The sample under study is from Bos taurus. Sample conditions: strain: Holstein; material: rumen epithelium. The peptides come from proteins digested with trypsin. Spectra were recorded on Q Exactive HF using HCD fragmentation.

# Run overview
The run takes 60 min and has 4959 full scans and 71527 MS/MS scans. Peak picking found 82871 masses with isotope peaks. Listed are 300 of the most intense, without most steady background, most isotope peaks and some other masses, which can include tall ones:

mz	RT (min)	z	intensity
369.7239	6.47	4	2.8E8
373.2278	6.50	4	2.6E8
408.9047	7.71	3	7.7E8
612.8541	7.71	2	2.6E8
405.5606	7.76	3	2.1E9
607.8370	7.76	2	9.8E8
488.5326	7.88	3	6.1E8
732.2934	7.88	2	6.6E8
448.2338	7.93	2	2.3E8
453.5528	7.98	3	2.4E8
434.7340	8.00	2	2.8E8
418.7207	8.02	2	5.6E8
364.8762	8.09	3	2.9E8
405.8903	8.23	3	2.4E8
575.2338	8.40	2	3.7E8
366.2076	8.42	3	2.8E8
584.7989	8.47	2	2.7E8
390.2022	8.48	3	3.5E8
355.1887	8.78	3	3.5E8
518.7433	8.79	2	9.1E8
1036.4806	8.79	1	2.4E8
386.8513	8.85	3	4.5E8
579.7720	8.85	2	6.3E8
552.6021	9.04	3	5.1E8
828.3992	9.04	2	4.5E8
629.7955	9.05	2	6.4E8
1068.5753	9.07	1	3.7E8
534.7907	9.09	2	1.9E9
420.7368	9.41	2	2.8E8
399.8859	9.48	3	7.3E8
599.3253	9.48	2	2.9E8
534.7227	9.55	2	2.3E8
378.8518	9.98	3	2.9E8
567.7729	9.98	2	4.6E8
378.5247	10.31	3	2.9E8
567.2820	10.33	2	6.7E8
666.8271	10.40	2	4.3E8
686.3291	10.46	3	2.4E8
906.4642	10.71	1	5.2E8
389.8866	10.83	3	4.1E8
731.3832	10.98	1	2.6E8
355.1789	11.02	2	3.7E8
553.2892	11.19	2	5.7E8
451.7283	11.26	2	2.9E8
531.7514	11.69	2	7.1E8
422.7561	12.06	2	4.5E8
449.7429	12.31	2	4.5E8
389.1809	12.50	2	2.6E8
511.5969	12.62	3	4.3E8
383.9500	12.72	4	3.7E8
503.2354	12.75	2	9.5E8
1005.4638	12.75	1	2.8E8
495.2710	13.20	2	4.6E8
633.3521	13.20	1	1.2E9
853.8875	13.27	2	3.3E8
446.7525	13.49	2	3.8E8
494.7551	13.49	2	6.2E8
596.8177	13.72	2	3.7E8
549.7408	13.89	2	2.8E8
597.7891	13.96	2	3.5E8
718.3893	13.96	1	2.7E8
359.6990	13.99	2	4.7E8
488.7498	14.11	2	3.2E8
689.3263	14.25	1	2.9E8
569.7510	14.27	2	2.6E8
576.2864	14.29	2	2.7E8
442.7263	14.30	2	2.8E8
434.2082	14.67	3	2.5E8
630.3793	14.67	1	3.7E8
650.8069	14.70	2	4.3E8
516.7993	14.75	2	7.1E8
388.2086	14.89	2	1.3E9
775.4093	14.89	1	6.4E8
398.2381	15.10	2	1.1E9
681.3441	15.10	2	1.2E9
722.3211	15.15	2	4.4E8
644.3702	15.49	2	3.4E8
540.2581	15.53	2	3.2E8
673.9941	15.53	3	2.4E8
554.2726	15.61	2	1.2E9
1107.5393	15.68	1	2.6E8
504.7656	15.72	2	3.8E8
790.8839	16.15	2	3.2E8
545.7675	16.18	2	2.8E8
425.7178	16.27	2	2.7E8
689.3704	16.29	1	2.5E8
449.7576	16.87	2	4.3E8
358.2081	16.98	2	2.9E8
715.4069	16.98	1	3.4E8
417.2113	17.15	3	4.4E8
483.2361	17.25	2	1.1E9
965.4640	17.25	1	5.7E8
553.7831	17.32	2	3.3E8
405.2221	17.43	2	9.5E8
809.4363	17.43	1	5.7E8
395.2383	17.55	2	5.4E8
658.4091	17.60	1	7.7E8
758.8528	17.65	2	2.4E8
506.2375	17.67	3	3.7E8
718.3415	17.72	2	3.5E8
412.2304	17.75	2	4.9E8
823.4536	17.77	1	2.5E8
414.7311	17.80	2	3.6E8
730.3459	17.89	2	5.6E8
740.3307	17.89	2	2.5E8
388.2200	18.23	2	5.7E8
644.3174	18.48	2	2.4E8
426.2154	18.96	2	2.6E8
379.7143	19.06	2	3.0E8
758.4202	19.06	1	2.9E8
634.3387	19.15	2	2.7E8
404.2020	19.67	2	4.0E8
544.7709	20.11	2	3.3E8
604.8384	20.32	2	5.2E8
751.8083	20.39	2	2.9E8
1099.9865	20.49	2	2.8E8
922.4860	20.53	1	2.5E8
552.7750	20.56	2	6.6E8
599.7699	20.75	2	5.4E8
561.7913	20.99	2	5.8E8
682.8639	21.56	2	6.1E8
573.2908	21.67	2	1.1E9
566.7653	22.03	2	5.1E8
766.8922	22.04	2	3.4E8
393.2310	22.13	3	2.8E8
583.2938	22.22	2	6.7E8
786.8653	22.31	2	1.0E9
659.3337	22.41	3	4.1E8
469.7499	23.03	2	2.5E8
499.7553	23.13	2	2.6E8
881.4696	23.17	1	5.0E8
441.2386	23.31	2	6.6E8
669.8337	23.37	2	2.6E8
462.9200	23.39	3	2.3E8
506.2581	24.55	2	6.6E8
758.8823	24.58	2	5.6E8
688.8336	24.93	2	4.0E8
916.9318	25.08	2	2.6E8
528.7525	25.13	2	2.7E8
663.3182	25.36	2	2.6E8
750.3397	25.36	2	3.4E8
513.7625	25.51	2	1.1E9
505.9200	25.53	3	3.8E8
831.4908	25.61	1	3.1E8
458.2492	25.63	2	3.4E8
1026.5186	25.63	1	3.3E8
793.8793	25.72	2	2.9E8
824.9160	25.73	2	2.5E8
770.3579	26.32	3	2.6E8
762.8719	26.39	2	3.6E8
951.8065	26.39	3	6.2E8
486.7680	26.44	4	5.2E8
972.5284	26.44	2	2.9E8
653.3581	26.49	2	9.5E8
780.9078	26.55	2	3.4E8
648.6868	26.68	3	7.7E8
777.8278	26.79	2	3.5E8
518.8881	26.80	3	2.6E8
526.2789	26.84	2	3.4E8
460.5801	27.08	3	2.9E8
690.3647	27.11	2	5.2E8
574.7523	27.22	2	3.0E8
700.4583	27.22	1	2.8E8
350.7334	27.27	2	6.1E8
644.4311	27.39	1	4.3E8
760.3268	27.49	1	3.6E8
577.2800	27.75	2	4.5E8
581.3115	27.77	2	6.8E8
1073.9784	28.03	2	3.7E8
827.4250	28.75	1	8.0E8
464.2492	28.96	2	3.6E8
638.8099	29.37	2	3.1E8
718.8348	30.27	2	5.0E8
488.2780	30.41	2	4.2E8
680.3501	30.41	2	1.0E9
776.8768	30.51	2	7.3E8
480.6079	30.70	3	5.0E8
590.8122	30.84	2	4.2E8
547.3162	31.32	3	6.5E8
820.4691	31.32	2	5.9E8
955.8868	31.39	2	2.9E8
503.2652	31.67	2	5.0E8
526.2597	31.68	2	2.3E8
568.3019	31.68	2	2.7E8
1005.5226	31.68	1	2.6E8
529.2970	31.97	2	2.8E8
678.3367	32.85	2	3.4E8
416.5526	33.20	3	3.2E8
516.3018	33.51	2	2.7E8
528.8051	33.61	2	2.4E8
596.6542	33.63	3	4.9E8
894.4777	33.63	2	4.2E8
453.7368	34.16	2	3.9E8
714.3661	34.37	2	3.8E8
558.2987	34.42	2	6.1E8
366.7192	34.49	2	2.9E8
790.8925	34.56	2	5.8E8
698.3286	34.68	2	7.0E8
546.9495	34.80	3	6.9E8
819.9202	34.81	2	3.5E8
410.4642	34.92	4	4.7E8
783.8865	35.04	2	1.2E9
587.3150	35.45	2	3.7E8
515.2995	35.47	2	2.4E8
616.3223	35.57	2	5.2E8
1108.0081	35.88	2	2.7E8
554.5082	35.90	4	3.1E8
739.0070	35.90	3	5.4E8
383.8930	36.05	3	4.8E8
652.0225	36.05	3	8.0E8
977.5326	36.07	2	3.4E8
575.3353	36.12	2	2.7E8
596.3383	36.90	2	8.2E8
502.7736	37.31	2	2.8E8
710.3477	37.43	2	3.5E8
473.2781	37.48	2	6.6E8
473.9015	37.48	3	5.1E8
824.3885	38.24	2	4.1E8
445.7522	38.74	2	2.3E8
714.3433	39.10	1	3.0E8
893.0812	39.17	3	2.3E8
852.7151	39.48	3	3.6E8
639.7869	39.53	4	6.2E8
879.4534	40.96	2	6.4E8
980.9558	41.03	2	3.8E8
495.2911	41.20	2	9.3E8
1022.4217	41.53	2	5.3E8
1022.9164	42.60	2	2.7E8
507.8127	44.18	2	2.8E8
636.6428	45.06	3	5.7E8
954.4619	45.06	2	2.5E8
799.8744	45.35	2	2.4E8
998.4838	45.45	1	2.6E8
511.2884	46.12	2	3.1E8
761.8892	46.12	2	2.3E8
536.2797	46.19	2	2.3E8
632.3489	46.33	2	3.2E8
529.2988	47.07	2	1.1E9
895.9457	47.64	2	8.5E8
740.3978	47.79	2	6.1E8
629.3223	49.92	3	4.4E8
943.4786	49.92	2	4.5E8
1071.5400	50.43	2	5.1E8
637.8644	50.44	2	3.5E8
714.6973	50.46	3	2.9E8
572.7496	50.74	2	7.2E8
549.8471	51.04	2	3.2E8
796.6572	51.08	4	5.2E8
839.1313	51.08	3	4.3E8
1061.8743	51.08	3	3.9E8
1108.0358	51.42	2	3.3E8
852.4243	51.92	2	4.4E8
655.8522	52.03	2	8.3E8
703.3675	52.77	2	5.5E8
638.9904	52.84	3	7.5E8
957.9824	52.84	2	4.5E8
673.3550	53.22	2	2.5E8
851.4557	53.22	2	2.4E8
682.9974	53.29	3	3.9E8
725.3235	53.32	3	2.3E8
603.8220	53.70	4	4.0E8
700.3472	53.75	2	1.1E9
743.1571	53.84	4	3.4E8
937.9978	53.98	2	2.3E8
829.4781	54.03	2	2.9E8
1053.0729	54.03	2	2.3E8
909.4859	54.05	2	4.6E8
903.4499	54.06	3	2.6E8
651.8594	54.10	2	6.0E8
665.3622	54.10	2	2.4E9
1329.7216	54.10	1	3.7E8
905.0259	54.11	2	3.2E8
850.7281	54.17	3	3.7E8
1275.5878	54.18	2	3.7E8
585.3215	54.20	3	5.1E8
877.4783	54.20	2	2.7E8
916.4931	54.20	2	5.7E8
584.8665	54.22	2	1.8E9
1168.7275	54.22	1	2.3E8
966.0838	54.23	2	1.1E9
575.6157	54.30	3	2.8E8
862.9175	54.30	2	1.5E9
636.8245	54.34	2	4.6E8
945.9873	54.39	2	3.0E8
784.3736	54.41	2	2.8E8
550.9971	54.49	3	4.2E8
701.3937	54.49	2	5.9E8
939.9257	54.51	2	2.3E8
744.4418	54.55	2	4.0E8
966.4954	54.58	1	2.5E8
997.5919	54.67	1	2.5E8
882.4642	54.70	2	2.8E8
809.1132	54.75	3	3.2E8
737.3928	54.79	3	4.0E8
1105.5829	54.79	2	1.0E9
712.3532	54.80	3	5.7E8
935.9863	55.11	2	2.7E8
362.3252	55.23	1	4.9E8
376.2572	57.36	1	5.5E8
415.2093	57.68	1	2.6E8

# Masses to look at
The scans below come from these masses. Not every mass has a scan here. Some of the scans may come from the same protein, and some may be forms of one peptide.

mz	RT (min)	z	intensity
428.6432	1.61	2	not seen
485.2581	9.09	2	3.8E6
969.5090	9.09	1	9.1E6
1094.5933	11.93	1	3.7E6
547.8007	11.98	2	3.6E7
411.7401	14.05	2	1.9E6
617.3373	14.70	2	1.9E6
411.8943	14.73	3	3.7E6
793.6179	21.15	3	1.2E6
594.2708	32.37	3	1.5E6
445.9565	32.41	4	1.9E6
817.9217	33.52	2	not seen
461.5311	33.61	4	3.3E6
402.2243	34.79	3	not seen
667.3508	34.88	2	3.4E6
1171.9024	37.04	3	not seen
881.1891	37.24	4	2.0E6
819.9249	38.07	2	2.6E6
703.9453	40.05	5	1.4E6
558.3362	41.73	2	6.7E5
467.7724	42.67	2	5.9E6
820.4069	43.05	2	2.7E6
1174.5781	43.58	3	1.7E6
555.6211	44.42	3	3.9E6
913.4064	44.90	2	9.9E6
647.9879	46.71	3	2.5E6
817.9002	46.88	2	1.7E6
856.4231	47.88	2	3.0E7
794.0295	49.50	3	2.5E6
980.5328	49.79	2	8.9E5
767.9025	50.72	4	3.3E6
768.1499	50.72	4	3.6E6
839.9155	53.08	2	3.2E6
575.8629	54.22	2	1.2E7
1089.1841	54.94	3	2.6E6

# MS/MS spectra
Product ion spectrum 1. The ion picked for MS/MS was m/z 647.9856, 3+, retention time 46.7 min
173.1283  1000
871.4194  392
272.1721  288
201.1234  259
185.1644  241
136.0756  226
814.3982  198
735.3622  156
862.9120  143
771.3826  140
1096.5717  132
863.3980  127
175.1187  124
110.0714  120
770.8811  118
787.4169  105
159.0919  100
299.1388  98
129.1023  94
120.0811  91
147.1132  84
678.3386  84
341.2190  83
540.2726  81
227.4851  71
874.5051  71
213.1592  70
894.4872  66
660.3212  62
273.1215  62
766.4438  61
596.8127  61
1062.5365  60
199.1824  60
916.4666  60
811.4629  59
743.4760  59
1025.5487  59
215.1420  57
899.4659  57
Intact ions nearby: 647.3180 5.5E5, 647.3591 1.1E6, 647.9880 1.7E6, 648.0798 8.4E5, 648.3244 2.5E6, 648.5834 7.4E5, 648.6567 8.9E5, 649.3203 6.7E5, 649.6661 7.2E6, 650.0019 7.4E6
Identified fragments: 136.08 imm(Y) | 173.13 a2 | 175.12 y1 | 201.12 b2 | 272.17 y2 | 273.12 internal NSA | 540.27 y8^2 | 596.81 y9^2 | 678.34 y10^2 | 735.36 y11^2 | 770.88 y12^2 | 771.38 y12^2 M+1 | 787.42 y6 | 814.40 y13^2 | 862.91 y14-NH3^2 | 871.42 y14^2 | 916.47 y7
Putative IDs:
* SLNSANYLYEVMERPR (99%)
Source protein: Chondroitin sulfate proteoglycan 4 (CSPG4, F1MY84)

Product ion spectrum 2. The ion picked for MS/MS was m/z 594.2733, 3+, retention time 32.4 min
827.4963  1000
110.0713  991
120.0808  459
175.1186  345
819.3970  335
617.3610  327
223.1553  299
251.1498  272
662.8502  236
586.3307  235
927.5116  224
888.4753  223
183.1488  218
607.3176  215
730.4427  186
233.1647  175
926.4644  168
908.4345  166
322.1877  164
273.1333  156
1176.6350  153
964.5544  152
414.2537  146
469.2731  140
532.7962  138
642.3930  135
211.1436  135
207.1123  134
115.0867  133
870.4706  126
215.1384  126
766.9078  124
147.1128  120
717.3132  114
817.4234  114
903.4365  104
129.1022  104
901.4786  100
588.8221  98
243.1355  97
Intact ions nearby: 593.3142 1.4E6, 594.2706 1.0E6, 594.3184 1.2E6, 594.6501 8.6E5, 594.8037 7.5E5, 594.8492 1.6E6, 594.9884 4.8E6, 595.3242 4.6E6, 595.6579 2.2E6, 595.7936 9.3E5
Identified fragments: 110.07 imm(H) | 120.08 imm(F) | 175.12 y1 | 207.11 a2 | 322.19 y2 | 717.31 y13^2 | 908.43 y8
Putative IDs:
* FSLSDGEHSSAGHFFR (90%)
Source protein: Chondroitin sulfate proteoglycan 4 (CSPG4, F1MY84)
Apparently also in the isolation window: HLEINPDHPIVETLR [z=3] - 251.15 b2 | 607.32 b5 | 617.36 y5 | 730.44 y6 | 819.40 b7 | 827.50 y7 | 964.55 y8 | 1176.64 y10

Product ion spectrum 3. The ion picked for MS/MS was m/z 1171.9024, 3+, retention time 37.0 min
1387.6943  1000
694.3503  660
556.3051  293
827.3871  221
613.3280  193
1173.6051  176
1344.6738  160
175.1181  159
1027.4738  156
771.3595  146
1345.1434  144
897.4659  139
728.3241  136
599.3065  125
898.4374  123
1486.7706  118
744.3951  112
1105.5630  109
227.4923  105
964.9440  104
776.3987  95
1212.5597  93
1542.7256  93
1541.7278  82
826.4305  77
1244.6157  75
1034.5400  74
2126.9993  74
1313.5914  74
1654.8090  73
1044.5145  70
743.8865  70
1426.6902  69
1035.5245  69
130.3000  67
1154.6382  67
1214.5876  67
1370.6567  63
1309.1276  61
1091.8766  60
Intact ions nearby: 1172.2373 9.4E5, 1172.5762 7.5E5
Identified fragments: 175.12 y1 | 599.31 y4 | 694.35 y12^2 | 728.32 b7 | 743.89 y13^2 | 744.40 y13^2 M+1 | 771.36 b15^2 | 826.43 y6 | 827.39 b8 | 897.47 y7 | 898.44 b9 | 964.94 b18^2 | 1027.47 b10 | 1034.54 y8 | 1035.52 y18-H2O^2 | 1044.51 y18^2 | 1105.56 y9 | 1212.56 b12 | 1309.13 b25^2 | 1313.59 b13 | 1370.66 y12-NH3 | 1387.69 y12 | 1426.69 b14 | 1486.77 y13 | 1541.73 b15 | 1542.73 b15 M+1 | 1654.81 b16 | 2127.00 b20
Putative IDs:
* IESSSSHVAEGQTLDLNC[Carbamidomethyl]VVPGQAHAQVTWHR (99%)
Source protein: Basement membrane-specific heparan sulfate proteoglycan core protein (HSPG2, A0AAA9TDR0)

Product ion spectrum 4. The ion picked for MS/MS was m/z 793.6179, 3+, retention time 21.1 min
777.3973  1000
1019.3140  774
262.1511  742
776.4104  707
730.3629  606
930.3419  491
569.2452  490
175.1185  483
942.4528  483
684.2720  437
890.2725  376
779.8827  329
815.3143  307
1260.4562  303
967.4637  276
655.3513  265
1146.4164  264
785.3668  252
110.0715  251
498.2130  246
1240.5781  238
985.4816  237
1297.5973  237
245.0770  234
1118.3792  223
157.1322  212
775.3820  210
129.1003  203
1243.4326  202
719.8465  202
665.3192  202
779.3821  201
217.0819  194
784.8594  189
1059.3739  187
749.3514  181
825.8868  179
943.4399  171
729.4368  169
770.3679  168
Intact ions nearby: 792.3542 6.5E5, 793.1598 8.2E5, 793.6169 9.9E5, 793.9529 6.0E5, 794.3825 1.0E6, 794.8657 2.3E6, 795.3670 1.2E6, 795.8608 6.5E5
Identified fragments: none
Putative IDs: unknown

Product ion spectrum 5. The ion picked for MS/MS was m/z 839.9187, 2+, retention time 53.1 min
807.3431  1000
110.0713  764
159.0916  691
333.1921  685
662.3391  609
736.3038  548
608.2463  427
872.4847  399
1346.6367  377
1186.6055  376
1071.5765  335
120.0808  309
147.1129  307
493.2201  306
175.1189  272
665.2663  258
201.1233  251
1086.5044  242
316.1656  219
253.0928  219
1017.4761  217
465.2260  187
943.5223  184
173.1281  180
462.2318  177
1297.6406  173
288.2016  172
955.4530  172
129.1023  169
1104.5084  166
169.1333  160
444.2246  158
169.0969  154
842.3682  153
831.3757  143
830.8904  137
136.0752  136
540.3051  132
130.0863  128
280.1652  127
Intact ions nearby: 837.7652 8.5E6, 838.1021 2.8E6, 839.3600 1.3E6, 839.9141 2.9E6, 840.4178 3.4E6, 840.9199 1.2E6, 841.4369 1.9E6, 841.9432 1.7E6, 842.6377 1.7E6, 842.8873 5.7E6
Identified fragments: 110.07 imm(H) | 129.10 y1-H2O | 130.09 y1-NH3 | 147.11 y1 | 159.09 imm(W) | 169.10 internal AP | 173.13 internal IS-CO | 201.12 internal IS | 253.09 internal HD | 316.17 y2-NH3 | 333.19 y2 | 444.22 y3-H2O | 462.23 y3 | 465.23 a4 | 493.22 b4 | 608.25 b5 | 665.27 b6 | 736.30 b7 | 807.34 b8 | 872.48 y7 | 943.52 y8 | 1017.48 b10 | 1071.58 y10 | 1086.50 b11-H2O | 1104.51 b11 | 1186.61 y11 | 1346.64 b13
Putative IDs:
* C[Pyro-carbamidomethyl]LVHDGAAPISLEWK (70%)
Source protein: Basement membrane-specific heparan sulfate proteoglycan core protein (HSPG2, A0AAA9TDR0), if the peptide is right

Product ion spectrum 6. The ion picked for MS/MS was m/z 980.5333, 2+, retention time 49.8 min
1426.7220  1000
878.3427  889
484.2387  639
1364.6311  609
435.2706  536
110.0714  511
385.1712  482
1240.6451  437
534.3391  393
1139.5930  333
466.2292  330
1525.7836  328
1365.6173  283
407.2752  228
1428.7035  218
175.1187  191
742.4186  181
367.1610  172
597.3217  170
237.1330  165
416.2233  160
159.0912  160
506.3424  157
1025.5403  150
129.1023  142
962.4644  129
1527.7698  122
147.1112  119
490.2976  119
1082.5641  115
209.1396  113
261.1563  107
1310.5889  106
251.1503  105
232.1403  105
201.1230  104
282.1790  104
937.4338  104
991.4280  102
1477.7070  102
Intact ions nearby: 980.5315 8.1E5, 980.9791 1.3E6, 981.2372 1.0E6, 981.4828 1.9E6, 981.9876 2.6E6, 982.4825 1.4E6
Identified fragments: 110.07 imm(H) | 159.09 imm(W) | 175.12 y1 | 209.14 internal HV-CO | 237.13 internal HV | 251.15 internal LH | 407.28 a4 | 435.27 b4 | 506.34 a5 | 534.34 b5 | 742.42 y7 | 1082.56 y10 | 1139.59 y11 | 1240.65 y12 | 1426.72 y13 | 1525.78 y14
Putative IDs:
* ALLHVWTGGPWPQGATLR (90%)
Source protein: Chondroitin sulfate proteoglycan 4 (CSPG4, F1MY84)

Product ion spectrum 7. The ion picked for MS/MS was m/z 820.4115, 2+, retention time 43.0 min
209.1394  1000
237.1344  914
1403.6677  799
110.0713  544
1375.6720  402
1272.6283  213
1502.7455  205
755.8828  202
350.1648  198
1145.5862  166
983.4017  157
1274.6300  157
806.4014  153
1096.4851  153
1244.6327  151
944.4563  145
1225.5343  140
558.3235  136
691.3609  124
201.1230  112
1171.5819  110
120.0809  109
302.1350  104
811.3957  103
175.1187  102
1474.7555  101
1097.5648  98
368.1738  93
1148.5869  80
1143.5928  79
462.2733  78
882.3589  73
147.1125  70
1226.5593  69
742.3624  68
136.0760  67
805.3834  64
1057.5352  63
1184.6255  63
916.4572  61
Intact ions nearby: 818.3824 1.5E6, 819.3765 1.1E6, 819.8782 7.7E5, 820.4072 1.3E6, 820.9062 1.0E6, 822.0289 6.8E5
Identified fragments: none
Putative IDs: none found

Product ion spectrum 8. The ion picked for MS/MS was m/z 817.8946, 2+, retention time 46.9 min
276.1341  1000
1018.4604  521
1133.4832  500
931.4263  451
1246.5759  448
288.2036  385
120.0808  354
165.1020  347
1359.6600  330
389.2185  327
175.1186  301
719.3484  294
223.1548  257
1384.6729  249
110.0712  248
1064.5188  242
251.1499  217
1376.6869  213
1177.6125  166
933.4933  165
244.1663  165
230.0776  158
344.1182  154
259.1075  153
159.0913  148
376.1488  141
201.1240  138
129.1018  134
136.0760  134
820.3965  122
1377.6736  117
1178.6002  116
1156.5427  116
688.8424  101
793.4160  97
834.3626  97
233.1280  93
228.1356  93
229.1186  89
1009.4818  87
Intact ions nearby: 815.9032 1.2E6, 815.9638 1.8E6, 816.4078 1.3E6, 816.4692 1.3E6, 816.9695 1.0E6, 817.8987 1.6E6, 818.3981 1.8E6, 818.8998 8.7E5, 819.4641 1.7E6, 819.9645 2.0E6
Identified fragments: 120.08 imm(F) | 175.12 y1 | 201.12 internal LD-CO | 229.12 internal LD | 259.11 b2-NH3 | 276.13 b2 | 288.20 y2 | 389.22 b3 | 719.35 y6 | 834.36 y7 | 931.43 y8 | 1018.46 y9 | 1133.48 y10 | 1246.58 y11 | 1359.66 y12
Putative IDs:
* FQLLDSPDMGQDIR (99%)
Source protein: Protein-glutamine gamma-glutamyltransferase 5 (TGM5, A0A3Q1MID2)

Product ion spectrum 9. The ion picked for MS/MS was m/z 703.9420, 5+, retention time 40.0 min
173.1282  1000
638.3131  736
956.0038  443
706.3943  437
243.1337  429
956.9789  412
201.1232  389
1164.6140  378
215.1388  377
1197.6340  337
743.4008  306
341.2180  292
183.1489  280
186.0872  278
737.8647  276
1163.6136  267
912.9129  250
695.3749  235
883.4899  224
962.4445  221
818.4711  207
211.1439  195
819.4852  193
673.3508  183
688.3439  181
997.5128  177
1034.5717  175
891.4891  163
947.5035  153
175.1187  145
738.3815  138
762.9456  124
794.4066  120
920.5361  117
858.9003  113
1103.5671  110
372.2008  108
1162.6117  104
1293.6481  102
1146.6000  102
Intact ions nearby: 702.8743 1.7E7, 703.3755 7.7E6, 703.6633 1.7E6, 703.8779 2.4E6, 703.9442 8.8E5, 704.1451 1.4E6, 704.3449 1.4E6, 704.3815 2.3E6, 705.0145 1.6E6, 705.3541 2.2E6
Identified fragments: 215.14 a2 | 243.13 b2 | 688.34 y12^2 | 1103.57 y9
Putative IDs:
* IESSSSHVAEGQTLDLNC[Carbamidomethyl]LVSGQPHAQVTWHK (60%)
Source protein: Basement membrane-specific heparan sulfate proteoglycan core protein (HSPG2, A0AAA9TDR0), if the peptide is right

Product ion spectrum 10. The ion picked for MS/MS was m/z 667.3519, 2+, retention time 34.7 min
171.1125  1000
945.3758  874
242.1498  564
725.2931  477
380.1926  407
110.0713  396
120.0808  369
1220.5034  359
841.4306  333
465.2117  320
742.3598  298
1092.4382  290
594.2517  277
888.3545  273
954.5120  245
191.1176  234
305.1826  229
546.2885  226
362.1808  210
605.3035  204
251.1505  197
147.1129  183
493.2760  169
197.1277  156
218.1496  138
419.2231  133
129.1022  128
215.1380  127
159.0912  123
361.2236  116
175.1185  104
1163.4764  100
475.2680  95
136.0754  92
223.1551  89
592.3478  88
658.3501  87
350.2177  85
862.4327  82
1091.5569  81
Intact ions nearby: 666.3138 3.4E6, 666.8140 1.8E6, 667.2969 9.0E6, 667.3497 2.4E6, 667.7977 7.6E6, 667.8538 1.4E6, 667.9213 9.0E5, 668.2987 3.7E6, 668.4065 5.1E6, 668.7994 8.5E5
Identified fragments: 110.07 imm(H) | 129.10 y1-H2O | 147.11 y1 | 159.09 imm(W) | 215.14 a2 | 218.15 y2 | 305.18 y3 | 350.22 internal HLV | 362.18 b3-H2O | 380.19 b3 | 419.22 y4 | 475.27 b4-H2O | 493.28 b4 | 546.29 y9^2 | 592.35 b5 | 605.30 y5 | 658.35 prec-H2O^2 | 742.36 y6 | 841.43 y7 | 954.51 y8 | 1091.56 y9
Putative IDs:
* ELHLVHWNSAK (99%)
Source protein: Carbonic anhydrase 1 (CA1, Q1LZA1)

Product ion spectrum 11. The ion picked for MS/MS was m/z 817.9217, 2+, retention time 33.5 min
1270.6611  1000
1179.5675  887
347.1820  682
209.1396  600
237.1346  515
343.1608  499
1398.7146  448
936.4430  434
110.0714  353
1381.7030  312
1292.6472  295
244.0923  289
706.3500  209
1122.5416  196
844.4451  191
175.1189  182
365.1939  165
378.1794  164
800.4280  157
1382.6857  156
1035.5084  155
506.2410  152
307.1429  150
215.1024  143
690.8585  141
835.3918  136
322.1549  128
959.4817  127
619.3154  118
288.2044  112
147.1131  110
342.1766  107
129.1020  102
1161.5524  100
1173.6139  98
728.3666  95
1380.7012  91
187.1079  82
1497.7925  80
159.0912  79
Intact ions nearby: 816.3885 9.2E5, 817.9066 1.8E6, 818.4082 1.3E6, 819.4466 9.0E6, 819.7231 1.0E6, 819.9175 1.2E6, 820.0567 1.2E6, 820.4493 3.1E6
Identified fragments: 110.07 imm(H) | 175.12 y1 | 209.14 a2 | 237.13 b2 | 244.09 internal NE | 288.20 y2 | 343.16 internal DLN | 347.18 b3-H2O | 365.19 b3 | 690.86 y12-H2O^2 | 844.45 y7 | 959.48 y8 | 1173.61 y10 | 1270.66 y11 | 1380.70 y12-H2O | 1381.70 y12-NH3 | 1398.71 y12 | 1497.79 y13
Putative IDs:
* HVQPTLDLNEAELR (90%)
Source protein: Chondroitin sulfate proteoglycan 4 (CSPG4, F1MY84)
Apparently also in the isolation window: VNQIGSVTESLQAC[Carbamidomethyl]K [z=2] - 147.11 y1 | 307.14 y2 | 342.18 b3 | 378.18 y3 | 506.24 y4 | 936.44 y8 | 1035.51 y9 | 1122.54 y10 | 1179.57 y11 | 1292.65 y12

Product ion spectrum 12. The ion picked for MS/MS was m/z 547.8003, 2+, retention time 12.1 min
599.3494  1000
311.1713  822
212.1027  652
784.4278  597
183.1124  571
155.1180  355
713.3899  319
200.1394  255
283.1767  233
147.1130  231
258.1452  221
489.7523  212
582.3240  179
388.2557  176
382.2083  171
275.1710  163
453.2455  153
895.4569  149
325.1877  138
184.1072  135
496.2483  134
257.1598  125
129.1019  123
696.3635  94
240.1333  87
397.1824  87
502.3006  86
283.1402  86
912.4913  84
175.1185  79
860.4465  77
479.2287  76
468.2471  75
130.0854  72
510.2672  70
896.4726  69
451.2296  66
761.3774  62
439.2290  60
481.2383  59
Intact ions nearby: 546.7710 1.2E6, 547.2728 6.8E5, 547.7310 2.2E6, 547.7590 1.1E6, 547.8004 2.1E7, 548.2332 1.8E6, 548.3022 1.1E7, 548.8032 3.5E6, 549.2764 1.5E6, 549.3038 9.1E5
Identified fragments: 129.10 y1-H2O | 130.09 y1-NH3 | 147.11 y1 | 155.12 a2 | 183.11 b2 | 184.11 internal NP-CO | 212.10 internal NP | 257.16 y2-H2O | 258.15 y2-NH3 | 275.17 y2 | 283.14 internal ANP | 283.18 a3 | 311.17 b3 | 325.19 internal PNL | 382.21 b4 | 388.26 y3 | 397.18 internal ANPN | 439.23 internal NPNL | 453.25 internal PNLQ | 479.23 b5-NH3 | 496.25 b5 | 502.30 y4 | 582.32 y5-NH3 | 599.35 y5 | 696.36 y6-NH3 | 713.39 y6 | 784.43 y7 | 895.46 y8-NH3 | 912.49 y8
Putative IDs:
* [Delta:H(2)C(2)]-VGQANPNLQK (90%)
Source protein: Carbonic anhydrase 1 (CA1, Q1LZA1)

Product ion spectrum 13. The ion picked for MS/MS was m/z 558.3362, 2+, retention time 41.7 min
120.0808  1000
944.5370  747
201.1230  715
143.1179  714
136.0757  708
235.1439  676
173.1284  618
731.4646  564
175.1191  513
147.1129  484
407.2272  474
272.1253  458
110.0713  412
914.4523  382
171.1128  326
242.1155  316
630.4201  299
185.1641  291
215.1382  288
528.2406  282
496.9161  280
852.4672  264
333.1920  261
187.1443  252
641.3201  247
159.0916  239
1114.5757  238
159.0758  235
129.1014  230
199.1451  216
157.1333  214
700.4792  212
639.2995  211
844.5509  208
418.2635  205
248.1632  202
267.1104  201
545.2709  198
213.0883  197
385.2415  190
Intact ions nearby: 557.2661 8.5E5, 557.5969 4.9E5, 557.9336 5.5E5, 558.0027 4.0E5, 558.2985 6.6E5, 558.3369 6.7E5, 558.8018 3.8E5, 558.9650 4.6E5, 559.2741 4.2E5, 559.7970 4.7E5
Identified fragments: 129.10 y1-H2O | 147.11 y1 | 248.16 y2 | 272.13 b3 | 418.26 y4 | 630.42 y6 | 731.46 y7 | 844.55 y8
Putative IDs:
* GDVLTIVAVTK (99%)
Source protein: Tyrosine-protein kinase CSK (CSK, Q0VBZ0)

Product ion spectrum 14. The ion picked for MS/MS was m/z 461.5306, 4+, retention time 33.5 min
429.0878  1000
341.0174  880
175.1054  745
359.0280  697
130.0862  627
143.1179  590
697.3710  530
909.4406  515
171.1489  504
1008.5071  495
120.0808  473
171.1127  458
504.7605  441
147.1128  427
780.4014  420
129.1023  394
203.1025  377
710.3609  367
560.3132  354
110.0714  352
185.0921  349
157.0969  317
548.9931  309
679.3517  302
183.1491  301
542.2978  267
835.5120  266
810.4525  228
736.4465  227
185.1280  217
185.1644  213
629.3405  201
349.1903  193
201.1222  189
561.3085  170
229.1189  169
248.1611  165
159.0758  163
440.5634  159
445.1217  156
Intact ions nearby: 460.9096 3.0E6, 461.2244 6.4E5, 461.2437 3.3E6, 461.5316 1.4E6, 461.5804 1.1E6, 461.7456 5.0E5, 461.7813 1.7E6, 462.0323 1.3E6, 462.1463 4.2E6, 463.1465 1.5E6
Identified fragments: 110.07 imm(H) | 171.15 a2 | 349.19 y6^2 | 542.30 y5-H2O | 548.99 y15^3 | 560.31 y5 | 679.35 y6-H2O | 697.37 y6 | 810.45 y7
Putative IDs:
* VVAVRPAIQVLHNTGLR (90%)
Source protein: Chondroitin sulfate proteoglycan 4 (CSPG4, F1MY84)

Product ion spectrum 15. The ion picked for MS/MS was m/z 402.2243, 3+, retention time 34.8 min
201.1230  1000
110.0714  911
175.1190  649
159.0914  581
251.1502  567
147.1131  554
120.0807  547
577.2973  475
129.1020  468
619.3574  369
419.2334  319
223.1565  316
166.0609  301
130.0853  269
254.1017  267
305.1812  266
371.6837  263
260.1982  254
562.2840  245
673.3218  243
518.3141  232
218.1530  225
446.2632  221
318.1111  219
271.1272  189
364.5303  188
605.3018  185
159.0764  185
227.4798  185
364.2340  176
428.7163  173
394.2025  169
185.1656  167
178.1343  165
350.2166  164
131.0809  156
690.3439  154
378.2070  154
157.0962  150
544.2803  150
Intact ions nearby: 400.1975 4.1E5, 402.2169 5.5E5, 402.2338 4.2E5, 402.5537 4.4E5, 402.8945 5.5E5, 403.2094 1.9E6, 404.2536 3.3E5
Against scan 10, this peptide measures about 129.04 Da lighter. Shared peaks include scan 10's y1, y2, y3 and y5. Shifted by that mass: scan 10's b3 to 251.15 (b2 here), b4 to 364.23 (b3 here).
Identified fragments: 110.07 imm(H) | 129.10 y1-H2O | 130.09 y1-NH3 | 131.08 internal SA-CO | 147.11 y1 | 159.08 internal SA | 159.09 imm(W) | 201.12 y2-NH3 | 218.15 y2 | 223.16 a2 | 251.15 b2 | 305.18 y3 | 350.22 internal HLV | 364.23 b3 | 364.53 y9^3 | 371.68 y6^2 | 605.30 y5
Putative IDs:
* LHLVHWNSAK (99%)
Source protein: Carbonic anhydrase 1 (CA1, Q1LZA1)

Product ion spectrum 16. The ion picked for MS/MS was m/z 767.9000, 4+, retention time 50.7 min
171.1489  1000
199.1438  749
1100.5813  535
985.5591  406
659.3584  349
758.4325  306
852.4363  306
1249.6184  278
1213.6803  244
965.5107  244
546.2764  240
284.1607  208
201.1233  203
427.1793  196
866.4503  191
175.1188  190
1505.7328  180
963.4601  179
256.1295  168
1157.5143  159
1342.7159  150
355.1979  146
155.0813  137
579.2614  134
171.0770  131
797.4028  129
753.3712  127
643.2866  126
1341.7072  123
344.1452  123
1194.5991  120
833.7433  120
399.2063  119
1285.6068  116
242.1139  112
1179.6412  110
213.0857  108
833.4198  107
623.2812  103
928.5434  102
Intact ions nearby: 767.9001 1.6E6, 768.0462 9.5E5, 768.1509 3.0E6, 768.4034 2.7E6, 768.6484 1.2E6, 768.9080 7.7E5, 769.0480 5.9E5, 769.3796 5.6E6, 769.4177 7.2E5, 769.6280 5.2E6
Identified fragments: 155.08 internal PG | 171.15 a2 | 175.12 y1 | 199.14 b2 | 201.12 internal LS | 256.13 internal PGT | 399.21 y3 | 546.28 y4 | 623.28 internal PGTETH | 659.36 y5 | 758.43 y6 | 833.42 y23^3 | 928.54 y8 | 965.51 b28^3 | 985.56 y9 | 1100.58 y10 | 1213.68 y11 | 1249.62 y23^2 | 1341.71 y12 | 1342.72 y12 M+1
Putative IDs:
* VVLSTAPGTETHSFTQAQLDGGLVLFSHR (90%)
Source protein: Chondroitin sulfate proteoglycan 4 (CSPG4, F1MY84)

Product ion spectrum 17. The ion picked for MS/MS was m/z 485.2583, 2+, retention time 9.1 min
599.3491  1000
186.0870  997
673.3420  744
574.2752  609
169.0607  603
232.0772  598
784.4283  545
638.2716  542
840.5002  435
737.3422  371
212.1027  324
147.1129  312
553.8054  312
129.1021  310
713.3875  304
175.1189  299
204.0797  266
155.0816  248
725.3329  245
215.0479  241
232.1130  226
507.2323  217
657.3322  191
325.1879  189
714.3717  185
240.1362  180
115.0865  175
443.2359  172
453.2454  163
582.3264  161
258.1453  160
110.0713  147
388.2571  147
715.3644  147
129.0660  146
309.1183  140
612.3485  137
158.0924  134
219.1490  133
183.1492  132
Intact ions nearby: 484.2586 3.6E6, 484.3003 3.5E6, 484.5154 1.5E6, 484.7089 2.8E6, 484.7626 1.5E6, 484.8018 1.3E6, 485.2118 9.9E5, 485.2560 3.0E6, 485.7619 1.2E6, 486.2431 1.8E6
Compared with scan 12, the neutral mass is about 125.08 Da lighter. Recurring here: scan 12's y1, y3, y5, y6 and y7. Shifted by that mass: that scan's b3 to 186.09 (b2 here).
Identified fragments: 129.10 y1-H2O | 147.11 y1 | 158.09 a2 | 169.06 b2-NH3 | 186.09 b2 | 258.15 y2-NH3 | 325.19 internal PNL | 388.26 y3 | 453.25 internal PNLQ | 582.33 y5-NH3 | 599.35 y5 | 713.39 y6 | 784.43 y7
Putative IDs:
* GQANPNLQK (99%)
Source protein: Carbonic anhydrase 1 (CA1, Q1LZA1)

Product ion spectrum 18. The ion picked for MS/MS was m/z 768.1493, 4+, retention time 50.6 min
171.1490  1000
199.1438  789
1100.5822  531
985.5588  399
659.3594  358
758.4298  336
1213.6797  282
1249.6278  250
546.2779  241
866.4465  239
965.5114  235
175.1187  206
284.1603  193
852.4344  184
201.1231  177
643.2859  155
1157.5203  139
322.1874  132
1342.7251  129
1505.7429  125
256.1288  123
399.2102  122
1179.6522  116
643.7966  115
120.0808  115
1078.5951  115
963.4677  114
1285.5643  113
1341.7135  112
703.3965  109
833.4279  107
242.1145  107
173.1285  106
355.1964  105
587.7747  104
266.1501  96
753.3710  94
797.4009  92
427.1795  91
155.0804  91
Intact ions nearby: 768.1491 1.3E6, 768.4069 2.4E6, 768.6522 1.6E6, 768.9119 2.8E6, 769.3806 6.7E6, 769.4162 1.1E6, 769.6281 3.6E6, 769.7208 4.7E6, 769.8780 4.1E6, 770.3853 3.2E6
Identified fragments: 120.08 imm(F) | 155.08 internal PG | 171.15 a2 | 173.13 internal LS-CO | 175.12 y1 | 199.14 b2 | 201.12 internal LS | 256.13 internal PGT | 399.21 y3 | 546.28 y4 | 659.36 y5 | 758.43 y6 | 833.43 y23^3 | 985.56 y9 | 1100.58 y10 | 1213.68 y11 | 1249.63 y23^2 | 1341.71 y12 | 1342.73 y12 M+1
Putative IDs:
* VVLSTAPGTETHSFTQAQLDGGLVLFSHR isolated at M+1 (90%)
Source protein: Chondroitin sulfate proteoglycan 4 (CSPG4, F1MY84)

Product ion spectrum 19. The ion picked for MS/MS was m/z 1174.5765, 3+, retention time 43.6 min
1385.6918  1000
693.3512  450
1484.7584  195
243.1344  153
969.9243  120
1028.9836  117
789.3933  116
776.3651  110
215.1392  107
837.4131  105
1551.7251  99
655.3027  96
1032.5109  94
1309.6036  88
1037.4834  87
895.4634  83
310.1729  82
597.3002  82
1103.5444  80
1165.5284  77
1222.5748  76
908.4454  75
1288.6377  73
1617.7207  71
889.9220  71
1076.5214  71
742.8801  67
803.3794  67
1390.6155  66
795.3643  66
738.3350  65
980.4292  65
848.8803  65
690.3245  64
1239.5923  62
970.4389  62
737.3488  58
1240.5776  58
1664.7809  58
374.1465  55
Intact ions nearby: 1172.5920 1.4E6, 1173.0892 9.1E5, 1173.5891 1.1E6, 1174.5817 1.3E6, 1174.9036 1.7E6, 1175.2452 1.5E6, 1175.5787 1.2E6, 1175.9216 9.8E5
Identified fragments: 215.14 a2 | 243.13 b2 | 310.17 y2 | 374.15 internal NC[Carbamidomethyl]V | 597.30 y4 | 693.35 y12^2 | 738.34 b7 | 742.88 y13^2 | 776.37 b15^2 | 837.41 b8 | 889.92 b17^2 | 895.46 y7 | 908.45 b9 | 1032.51 y8 | 1037.48 b10 | 1103.54 y9 | 1222.57 b12 | 1288.64 y11 | 1385.69 y12 | 1484.76 y13 | 1551.73 b15 | 1664.78 b16
Putative IDs:
* IEPSSSHVAEGQTLDLNC[Carbamidomethyl]VVPGQAHAQVTWYK (99%)
Source protein: Basement membrane-specific heparan sulfate proteoglycan core protein (HSPG2, A0AAA9TDR0)

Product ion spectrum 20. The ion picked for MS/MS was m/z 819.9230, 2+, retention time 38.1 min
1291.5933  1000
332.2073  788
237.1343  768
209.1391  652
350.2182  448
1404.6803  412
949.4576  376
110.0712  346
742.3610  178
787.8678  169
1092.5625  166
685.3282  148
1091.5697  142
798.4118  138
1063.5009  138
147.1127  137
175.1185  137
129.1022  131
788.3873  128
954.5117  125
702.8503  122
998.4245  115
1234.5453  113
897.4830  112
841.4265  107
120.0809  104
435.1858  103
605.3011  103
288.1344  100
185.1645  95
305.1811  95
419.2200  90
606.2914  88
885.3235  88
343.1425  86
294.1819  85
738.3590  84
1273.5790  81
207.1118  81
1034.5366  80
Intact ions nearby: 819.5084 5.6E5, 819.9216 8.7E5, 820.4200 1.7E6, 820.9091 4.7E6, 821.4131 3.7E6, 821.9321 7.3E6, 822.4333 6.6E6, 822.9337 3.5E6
Compared with scan 10, this peptide measures about 305.14 Da heavier. The peaks in common include scan 10's y1, y3, y4, y5, y6, y7, y8 and y9. Moved by the same mass: that scan's b3 to 685.33 (b6 here), b4 to 798.41 (b7 here), b5 to 897.48 (b8 here).
Identified fragments: 110.07 imm(H) | 120.08 imm(F) | 129.10 y1-H2O | 147.11 y1 | 207.11 a2 | 288.13 b3-H2O | 305.18 y3 | 350.22 internal HLV | 419.22 y4 | 435.19 b4 | 605.30 y5 | 685.33 b6 | 738.36 b13-NH3^2 | 742.36 y6 | 798.41 b7 | 841.43 y7 | 897.48 b8 | 954.51 y8 | 1034.54 b9 | 1091.57 y9
Putative IDs:
* FSAELHLVHWNSAK (99%)
Source protein: Carbonic anhydrase 1 (CA1, Q1LZA1)

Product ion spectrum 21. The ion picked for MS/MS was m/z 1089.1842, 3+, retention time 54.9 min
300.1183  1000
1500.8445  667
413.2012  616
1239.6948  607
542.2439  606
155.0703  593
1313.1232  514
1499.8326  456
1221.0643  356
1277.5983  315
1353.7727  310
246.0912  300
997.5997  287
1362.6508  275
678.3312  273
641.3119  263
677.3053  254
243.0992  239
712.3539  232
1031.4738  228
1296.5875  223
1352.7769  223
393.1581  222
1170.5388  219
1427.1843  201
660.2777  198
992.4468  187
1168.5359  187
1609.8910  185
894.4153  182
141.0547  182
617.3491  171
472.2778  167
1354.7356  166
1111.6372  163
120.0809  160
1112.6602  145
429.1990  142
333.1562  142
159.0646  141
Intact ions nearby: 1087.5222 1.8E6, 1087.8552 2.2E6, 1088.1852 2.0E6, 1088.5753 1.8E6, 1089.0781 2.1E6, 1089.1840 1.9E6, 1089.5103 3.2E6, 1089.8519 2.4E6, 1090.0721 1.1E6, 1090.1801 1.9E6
Identified fragments: 243.10 b2 | 300.12 b3 | 413.20 b4 | 429.20 internal EGLE | 542.24 b5 | 641.31 b6 | 678.33 y6 | 712.35 b7 | 894.42 y8 | 992.45 y17^2 | 1031.47 y9 | 1168.54 y10 | 1170.54 y20^2 | 1221.06 y21^2 | 1277.60 y22^2 | 1296.59 y11 | 1313.12 y23^2 | 1362.65 y24^2 | 1427.18 y25^2
Putative IDs:
* [Acetyl]-AEGLEVALTDLQSSWNNVQHHTDEISSSR (99%)
Source protein: Protein-glutamine gamma-glutamyltransferase 5 (TGM5, A0A3Q1MID2)

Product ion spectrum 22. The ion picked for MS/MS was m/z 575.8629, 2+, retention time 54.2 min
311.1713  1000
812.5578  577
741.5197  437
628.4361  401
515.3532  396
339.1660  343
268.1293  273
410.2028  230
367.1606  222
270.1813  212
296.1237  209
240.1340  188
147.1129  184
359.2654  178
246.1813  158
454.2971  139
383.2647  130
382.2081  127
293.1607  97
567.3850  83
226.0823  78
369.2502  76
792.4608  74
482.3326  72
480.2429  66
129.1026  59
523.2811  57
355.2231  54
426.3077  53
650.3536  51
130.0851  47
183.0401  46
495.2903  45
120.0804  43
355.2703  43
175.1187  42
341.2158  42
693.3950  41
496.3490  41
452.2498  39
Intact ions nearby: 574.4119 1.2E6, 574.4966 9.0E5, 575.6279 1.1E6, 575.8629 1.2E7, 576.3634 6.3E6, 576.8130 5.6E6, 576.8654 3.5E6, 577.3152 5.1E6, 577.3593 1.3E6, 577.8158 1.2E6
Identified fragments: 129.10 y1-H2O | 130.09 y1-NH3 | 147.11 y1 | 226.08 b3 | 246.18 y2 | 268.13 internal D[Dehydrated]GL | 270.18 internal IGV | 311.17 a4 | 339.17 b4 | 359.27 y3 | 369.25 internal GVLV | 382.21 a5 | 383.26 internal LIGV | 410.20 b5 | 515.35 y5 | 628.44 y6 | 693.40 b8 | 741.52 y7 | 792.46 b9 | 812.56 y8
Putative IDs:
* AD[Dehydrated]GLALIGVLVK (85%)
Source protein: Carbonic anhydrase 1 (CA1, Q1LZA1)

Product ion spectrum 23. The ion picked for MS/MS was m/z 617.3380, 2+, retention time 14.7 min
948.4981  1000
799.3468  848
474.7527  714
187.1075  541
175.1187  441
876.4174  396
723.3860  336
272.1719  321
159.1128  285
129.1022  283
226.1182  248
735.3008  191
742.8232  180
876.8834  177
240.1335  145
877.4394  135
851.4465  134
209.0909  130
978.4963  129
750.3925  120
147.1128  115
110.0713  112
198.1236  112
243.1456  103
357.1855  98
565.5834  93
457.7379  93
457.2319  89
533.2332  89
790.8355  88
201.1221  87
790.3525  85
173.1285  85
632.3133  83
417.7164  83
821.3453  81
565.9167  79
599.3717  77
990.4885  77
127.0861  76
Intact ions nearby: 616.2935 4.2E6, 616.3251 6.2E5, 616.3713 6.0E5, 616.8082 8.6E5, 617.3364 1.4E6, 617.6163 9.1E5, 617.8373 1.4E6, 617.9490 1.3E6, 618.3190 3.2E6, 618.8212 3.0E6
Identified fragments: 110.07 imm(H) | 159.11 a2 | 173.13 internal SL-CO | 175.12 y1 | 187.11 b2 | 198.12 internal PQ-CO | 201.12 internal SL | 226.12 internal PQ | 417.72 y8-NH3^2 | 474.75 y9^2 | 723.39 y7 | 851.45 y8 | 948.50 y9
Putative IDs:
* SVVPQGGPHSLR (90%)
Source protein: Basement membrane-specific heparan sulfate proteoglycan core protein (HSPG2, A0AAA9TDR0)

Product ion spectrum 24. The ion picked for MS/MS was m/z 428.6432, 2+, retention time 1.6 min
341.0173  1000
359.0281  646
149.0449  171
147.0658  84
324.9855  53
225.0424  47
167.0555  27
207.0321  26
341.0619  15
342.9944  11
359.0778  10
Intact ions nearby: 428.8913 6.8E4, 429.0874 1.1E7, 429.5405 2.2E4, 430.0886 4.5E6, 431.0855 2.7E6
Identified fragments: none
Putative IDs: none found

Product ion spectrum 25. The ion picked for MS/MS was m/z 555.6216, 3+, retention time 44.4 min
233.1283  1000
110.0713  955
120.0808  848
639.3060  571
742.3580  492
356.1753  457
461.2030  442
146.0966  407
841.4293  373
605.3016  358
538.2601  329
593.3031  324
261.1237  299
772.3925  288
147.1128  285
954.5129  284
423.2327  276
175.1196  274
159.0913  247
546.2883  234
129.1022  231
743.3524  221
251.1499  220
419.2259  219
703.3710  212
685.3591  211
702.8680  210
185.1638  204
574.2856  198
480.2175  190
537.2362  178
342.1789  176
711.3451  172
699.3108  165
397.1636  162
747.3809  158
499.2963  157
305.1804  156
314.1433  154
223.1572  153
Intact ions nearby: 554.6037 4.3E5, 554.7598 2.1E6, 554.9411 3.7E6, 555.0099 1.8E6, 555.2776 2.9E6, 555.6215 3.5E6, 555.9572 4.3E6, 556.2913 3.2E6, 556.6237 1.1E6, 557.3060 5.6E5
Compared with scan 20, this peptide measures about 26.01 Da heavier. Shared peaks include scan 20's y1, y3, y4, y5, y6, y7 and y8. Moved by the same mass: scan 20's b4 to 461.20, b6 to 711.35.
Identified fragments: 110.07 imm(H) | 120.08 imm(F) | 129.10 y1-H2O | 146.10 a1 | 147.11 y1 | 159.09 imm(W) | 233.13 a2 | 251.15 internal LH | 261.12 b2 | 305.18 y3 | 356.18 b6^2 | 419.23 y4 | 461.20 b4 | 546.29 y9^2 | 574.29 b5 | 605.30 y5 | 702.87 y12^2 | 703.37 y12^2 M+1 | 711.35 b6 | 742.36 y6 | 841.43 y7 | 954.51 y8
Putative IDs:
* [Delta:H(2)C(2)]-FSAELHLVHWNSAK (85%)
Source protein: Carbonic anhydrase 1 (CA1, Q1LZA1)

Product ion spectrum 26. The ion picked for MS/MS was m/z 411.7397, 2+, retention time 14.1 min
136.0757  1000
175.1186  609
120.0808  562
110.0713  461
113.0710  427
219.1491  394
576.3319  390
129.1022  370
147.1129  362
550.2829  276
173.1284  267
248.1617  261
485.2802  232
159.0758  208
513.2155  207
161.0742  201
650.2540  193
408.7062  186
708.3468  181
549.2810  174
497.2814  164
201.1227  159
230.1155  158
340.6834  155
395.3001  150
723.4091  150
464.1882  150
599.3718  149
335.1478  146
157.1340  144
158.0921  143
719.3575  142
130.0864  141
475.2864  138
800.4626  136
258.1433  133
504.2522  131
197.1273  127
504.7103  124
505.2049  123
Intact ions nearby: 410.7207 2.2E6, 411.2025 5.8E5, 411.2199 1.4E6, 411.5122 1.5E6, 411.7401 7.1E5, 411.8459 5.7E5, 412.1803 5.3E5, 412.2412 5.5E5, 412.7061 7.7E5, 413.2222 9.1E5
Identified fragments: 120.08 imm(F) | 129.10 y1-H2O | 130.09 y1-NH3 | 147.11 y1 | 201.12 y4-NH3^2 | 219.15 a2 | 230.12 internal TGA | 248.16 y2 | 475.29 y5 | 576.33 y6 | 723.41 y7
Putative IDs:
* VFTGAVTK (95%)
Source protein: Cell division cycle and apoptosis regulator protein 1 (CCAR1, Q17R04)

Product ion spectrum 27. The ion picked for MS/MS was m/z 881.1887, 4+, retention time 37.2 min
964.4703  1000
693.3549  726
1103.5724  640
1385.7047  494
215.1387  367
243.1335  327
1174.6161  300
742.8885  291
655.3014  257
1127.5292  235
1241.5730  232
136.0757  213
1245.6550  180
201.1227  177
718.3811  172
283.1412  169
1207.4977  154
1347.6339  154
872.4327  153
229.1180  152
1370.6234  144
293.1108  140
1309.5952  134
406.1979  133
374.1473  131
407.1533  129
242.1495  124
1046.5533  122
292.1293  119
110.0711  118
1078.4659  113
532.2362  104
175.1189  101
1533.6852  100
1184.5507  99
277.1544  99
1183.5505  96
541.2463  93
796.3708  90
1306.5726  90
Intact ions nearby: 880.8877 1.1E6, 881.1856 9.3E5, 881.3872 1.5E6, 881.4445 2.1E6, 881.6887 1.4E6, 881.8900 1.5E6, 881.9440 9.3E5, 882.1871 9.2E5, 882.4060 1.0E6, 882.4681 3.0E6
Identified fragments: 110.07 imm(H) | 215.14 a2 | 243.13 b2 | 283.14 internal PGQ | 374.15 internal NC[Carbamidomethyl]V | 693.35 y12^2 | 742.89 y13^2 | 872.43 y15^2 | 1103.57 y9 | 1385.70 y12
Putative IDs:
* IEPSSSHVAEGQTLDLNC[Carbamidomethyl]VVPGQPHAQVTWHK (60%)
Source protein: Basement membrane-specific heparan sulfate proteoglycan core protein (HSPG2, A0AAA9TDR0), if the peptide is right

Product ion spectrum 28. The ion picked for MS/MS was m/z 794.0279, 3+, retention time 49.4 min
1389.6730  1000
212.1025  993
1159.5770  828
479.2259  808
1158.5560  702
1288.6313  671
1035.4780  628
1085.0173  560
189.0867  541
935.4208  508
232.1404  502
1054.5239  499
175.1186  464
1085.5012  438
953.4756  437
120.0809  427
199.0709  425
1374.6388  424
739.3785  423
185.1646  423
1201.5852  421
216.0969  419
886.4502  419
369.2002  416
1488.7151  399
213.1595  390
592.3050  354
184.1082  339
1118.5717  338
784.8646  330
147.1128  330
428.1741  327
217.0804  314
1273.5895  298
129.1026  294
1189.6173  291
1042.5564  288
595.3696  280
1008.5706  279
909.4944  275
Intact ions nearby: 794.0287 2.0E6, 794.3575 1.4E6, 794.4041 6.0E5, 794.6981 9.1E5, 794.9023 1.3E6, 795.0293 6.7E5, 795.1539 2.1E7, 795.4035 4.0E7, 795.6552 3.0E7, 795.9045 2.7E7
Identified fragments: 120.08 imm(F) | 175.12 y1 | 189.09 a2 | 199.07 b2-H2O | 217.08 b2 | 232.14 y2 | 369.20 y3 | 592.31 y10-H2O^2 | 595.37 y5 | 953.48 y8 | 1054.52 y9 | 1201.59 y10 | 1288.63 y11 | 1389.67 y12 | 1488.72 y13
Putative IDs:
* DTQDEATMVTSFTNEDLLHGR (99%)
Source protein: Chondroitin sulfate proteoglycan 4 (CSPG4, F1MY84)

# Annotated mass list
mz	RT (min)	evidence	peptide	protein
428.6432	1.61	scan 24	unlabelled	-
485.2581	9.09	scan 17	GQANPNLQK	CA1
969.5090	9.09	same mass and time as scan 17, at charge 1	GQANPNLQK	CA1
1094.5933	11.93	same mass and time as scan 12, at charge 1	[Delta:H(2)C(2)]-VGQANPNLQK	CA1
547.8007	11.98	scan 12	[Delta:H(2)C(2)]-VGQANPNLQK	CA1
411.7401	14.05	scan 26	VFTGAVTK	CCAR1
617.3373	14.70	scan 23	SVVPQGGPHSLR	HSPG2
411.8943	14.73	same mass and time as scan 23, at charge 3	SVVPQGGPHSLR	HSPG2
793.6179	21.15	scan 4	unlabelled	-
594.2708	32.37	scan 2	FSLSDGEHSSAGHFFR	CSPG4
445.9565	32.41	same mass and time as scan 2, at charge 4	FSLSDGEHSSAGHFFR	CSPG4
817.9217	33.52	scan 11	HVQPTLDLNEAELR	CSPG4
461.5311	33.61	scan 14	VVAVRPAIQVLHNTGLR	CSPG4
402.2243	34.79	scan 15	LHLVHWNSAK	CA1
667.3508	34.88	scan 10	ELHLVHWNSAK	CA1
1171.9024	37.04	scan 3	IESSSSHVAEGQTLDLNC[Carbamidomethyl]VVPGQAHAQVTWHR	HSPG2
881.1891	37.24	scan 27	IEPSSSHVAEGQTLDLNC[Carbamidomethyl]VVPGQPHAQVTWHK (uncertain)	HSPG2, if the peptide is right
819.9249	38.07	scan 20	FSAELHLVHWNSAK	CA1
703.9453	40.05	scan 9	IESSSSHVAEGQTLDLNC[Carbamidomethyl]LVSGQPHAQVTWHK (uncertain)	HSPG2, if the peptide is right
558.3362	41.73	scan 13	GDVLTIVAVTK	CSK
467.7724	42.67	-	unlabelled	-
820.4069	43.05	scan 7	unlabelled	-
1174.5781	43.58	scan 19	IEPSSSHVAEGQTLDLNC[Carbamidomethyl]VVPGQAHAQVTWYK	HSPG2
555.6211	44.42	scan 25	[Delta:H(2)C(2)]-FSAELHLVHWNSAK	CA1
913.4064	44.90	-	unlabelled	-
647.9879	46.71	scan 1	SLNSANYLYEVMERPR	CSPG4
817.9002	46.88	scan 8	FQLLDSPDMGQDIR	TGM5
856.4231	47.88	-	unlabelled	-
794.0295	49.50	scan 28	DTQDEATMVTSFTNEDLLHGR	CSPG4
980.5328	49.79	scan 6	ALLHVWTGGPWPQGATLR	CSPG4
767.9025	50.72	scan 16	VVLSTAPGTETHSFTQAQLDGGLVLFSHR	CSPG4
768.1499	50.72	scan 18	VVLSTAPGTETHSFTQAQLDGGLVLFSHR isolated at M+1	CSPG4
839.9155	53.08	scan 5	C[Pyro-carbamidomethyl]LVHDGAAPISLEWK (uncertain)	HSPG2, if the peptide is right
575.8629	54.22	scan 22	AD[Dehydrated]GLALIGVLVK	CA1
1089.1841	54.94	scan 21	[Acetyl]-AEGLEVALTDLQSSWNNVQHHTDEISSSR	TGM5

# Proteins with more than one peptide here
- Scans 1, 2, 6, 11, 14, 16, 18 and 28: 7 peptides of Chondroitin sulfate proteoglycan 4 (CSPG4, F1MY84). These scans cover residues 448-461, 653-669, 923-938, 946-966, 1518-1546, 1555-1570 and 2042-2059 of its 2319 residues.
- Scans 3, 19 and 23: 3 peptides of Basement membrane-specific heparan sulfate proteoglycan core protein (HSPG2, A0AAA9TDR0). These scans cover residues 1688-1699, 2162-2193 and 2742-2773 of its 4401 residues. Scans 5, 9 and 27 may belong here too.
- Scans 8 and 21: 2 peptides of Protein-glutamine gamma-glutamyltransferase 5 (TGM5, A0A3Q1MID2). These scans cover residues 2-30 and 508-521 of its 715 residues.
- Scans 10, 12, 15, 17, 20, 22 and 25: 6 peptides of Carbonic anhydrase 1 (CA1, Q1LZA1). These scans cover residues 115-128 and 139-160 of its 261 residues.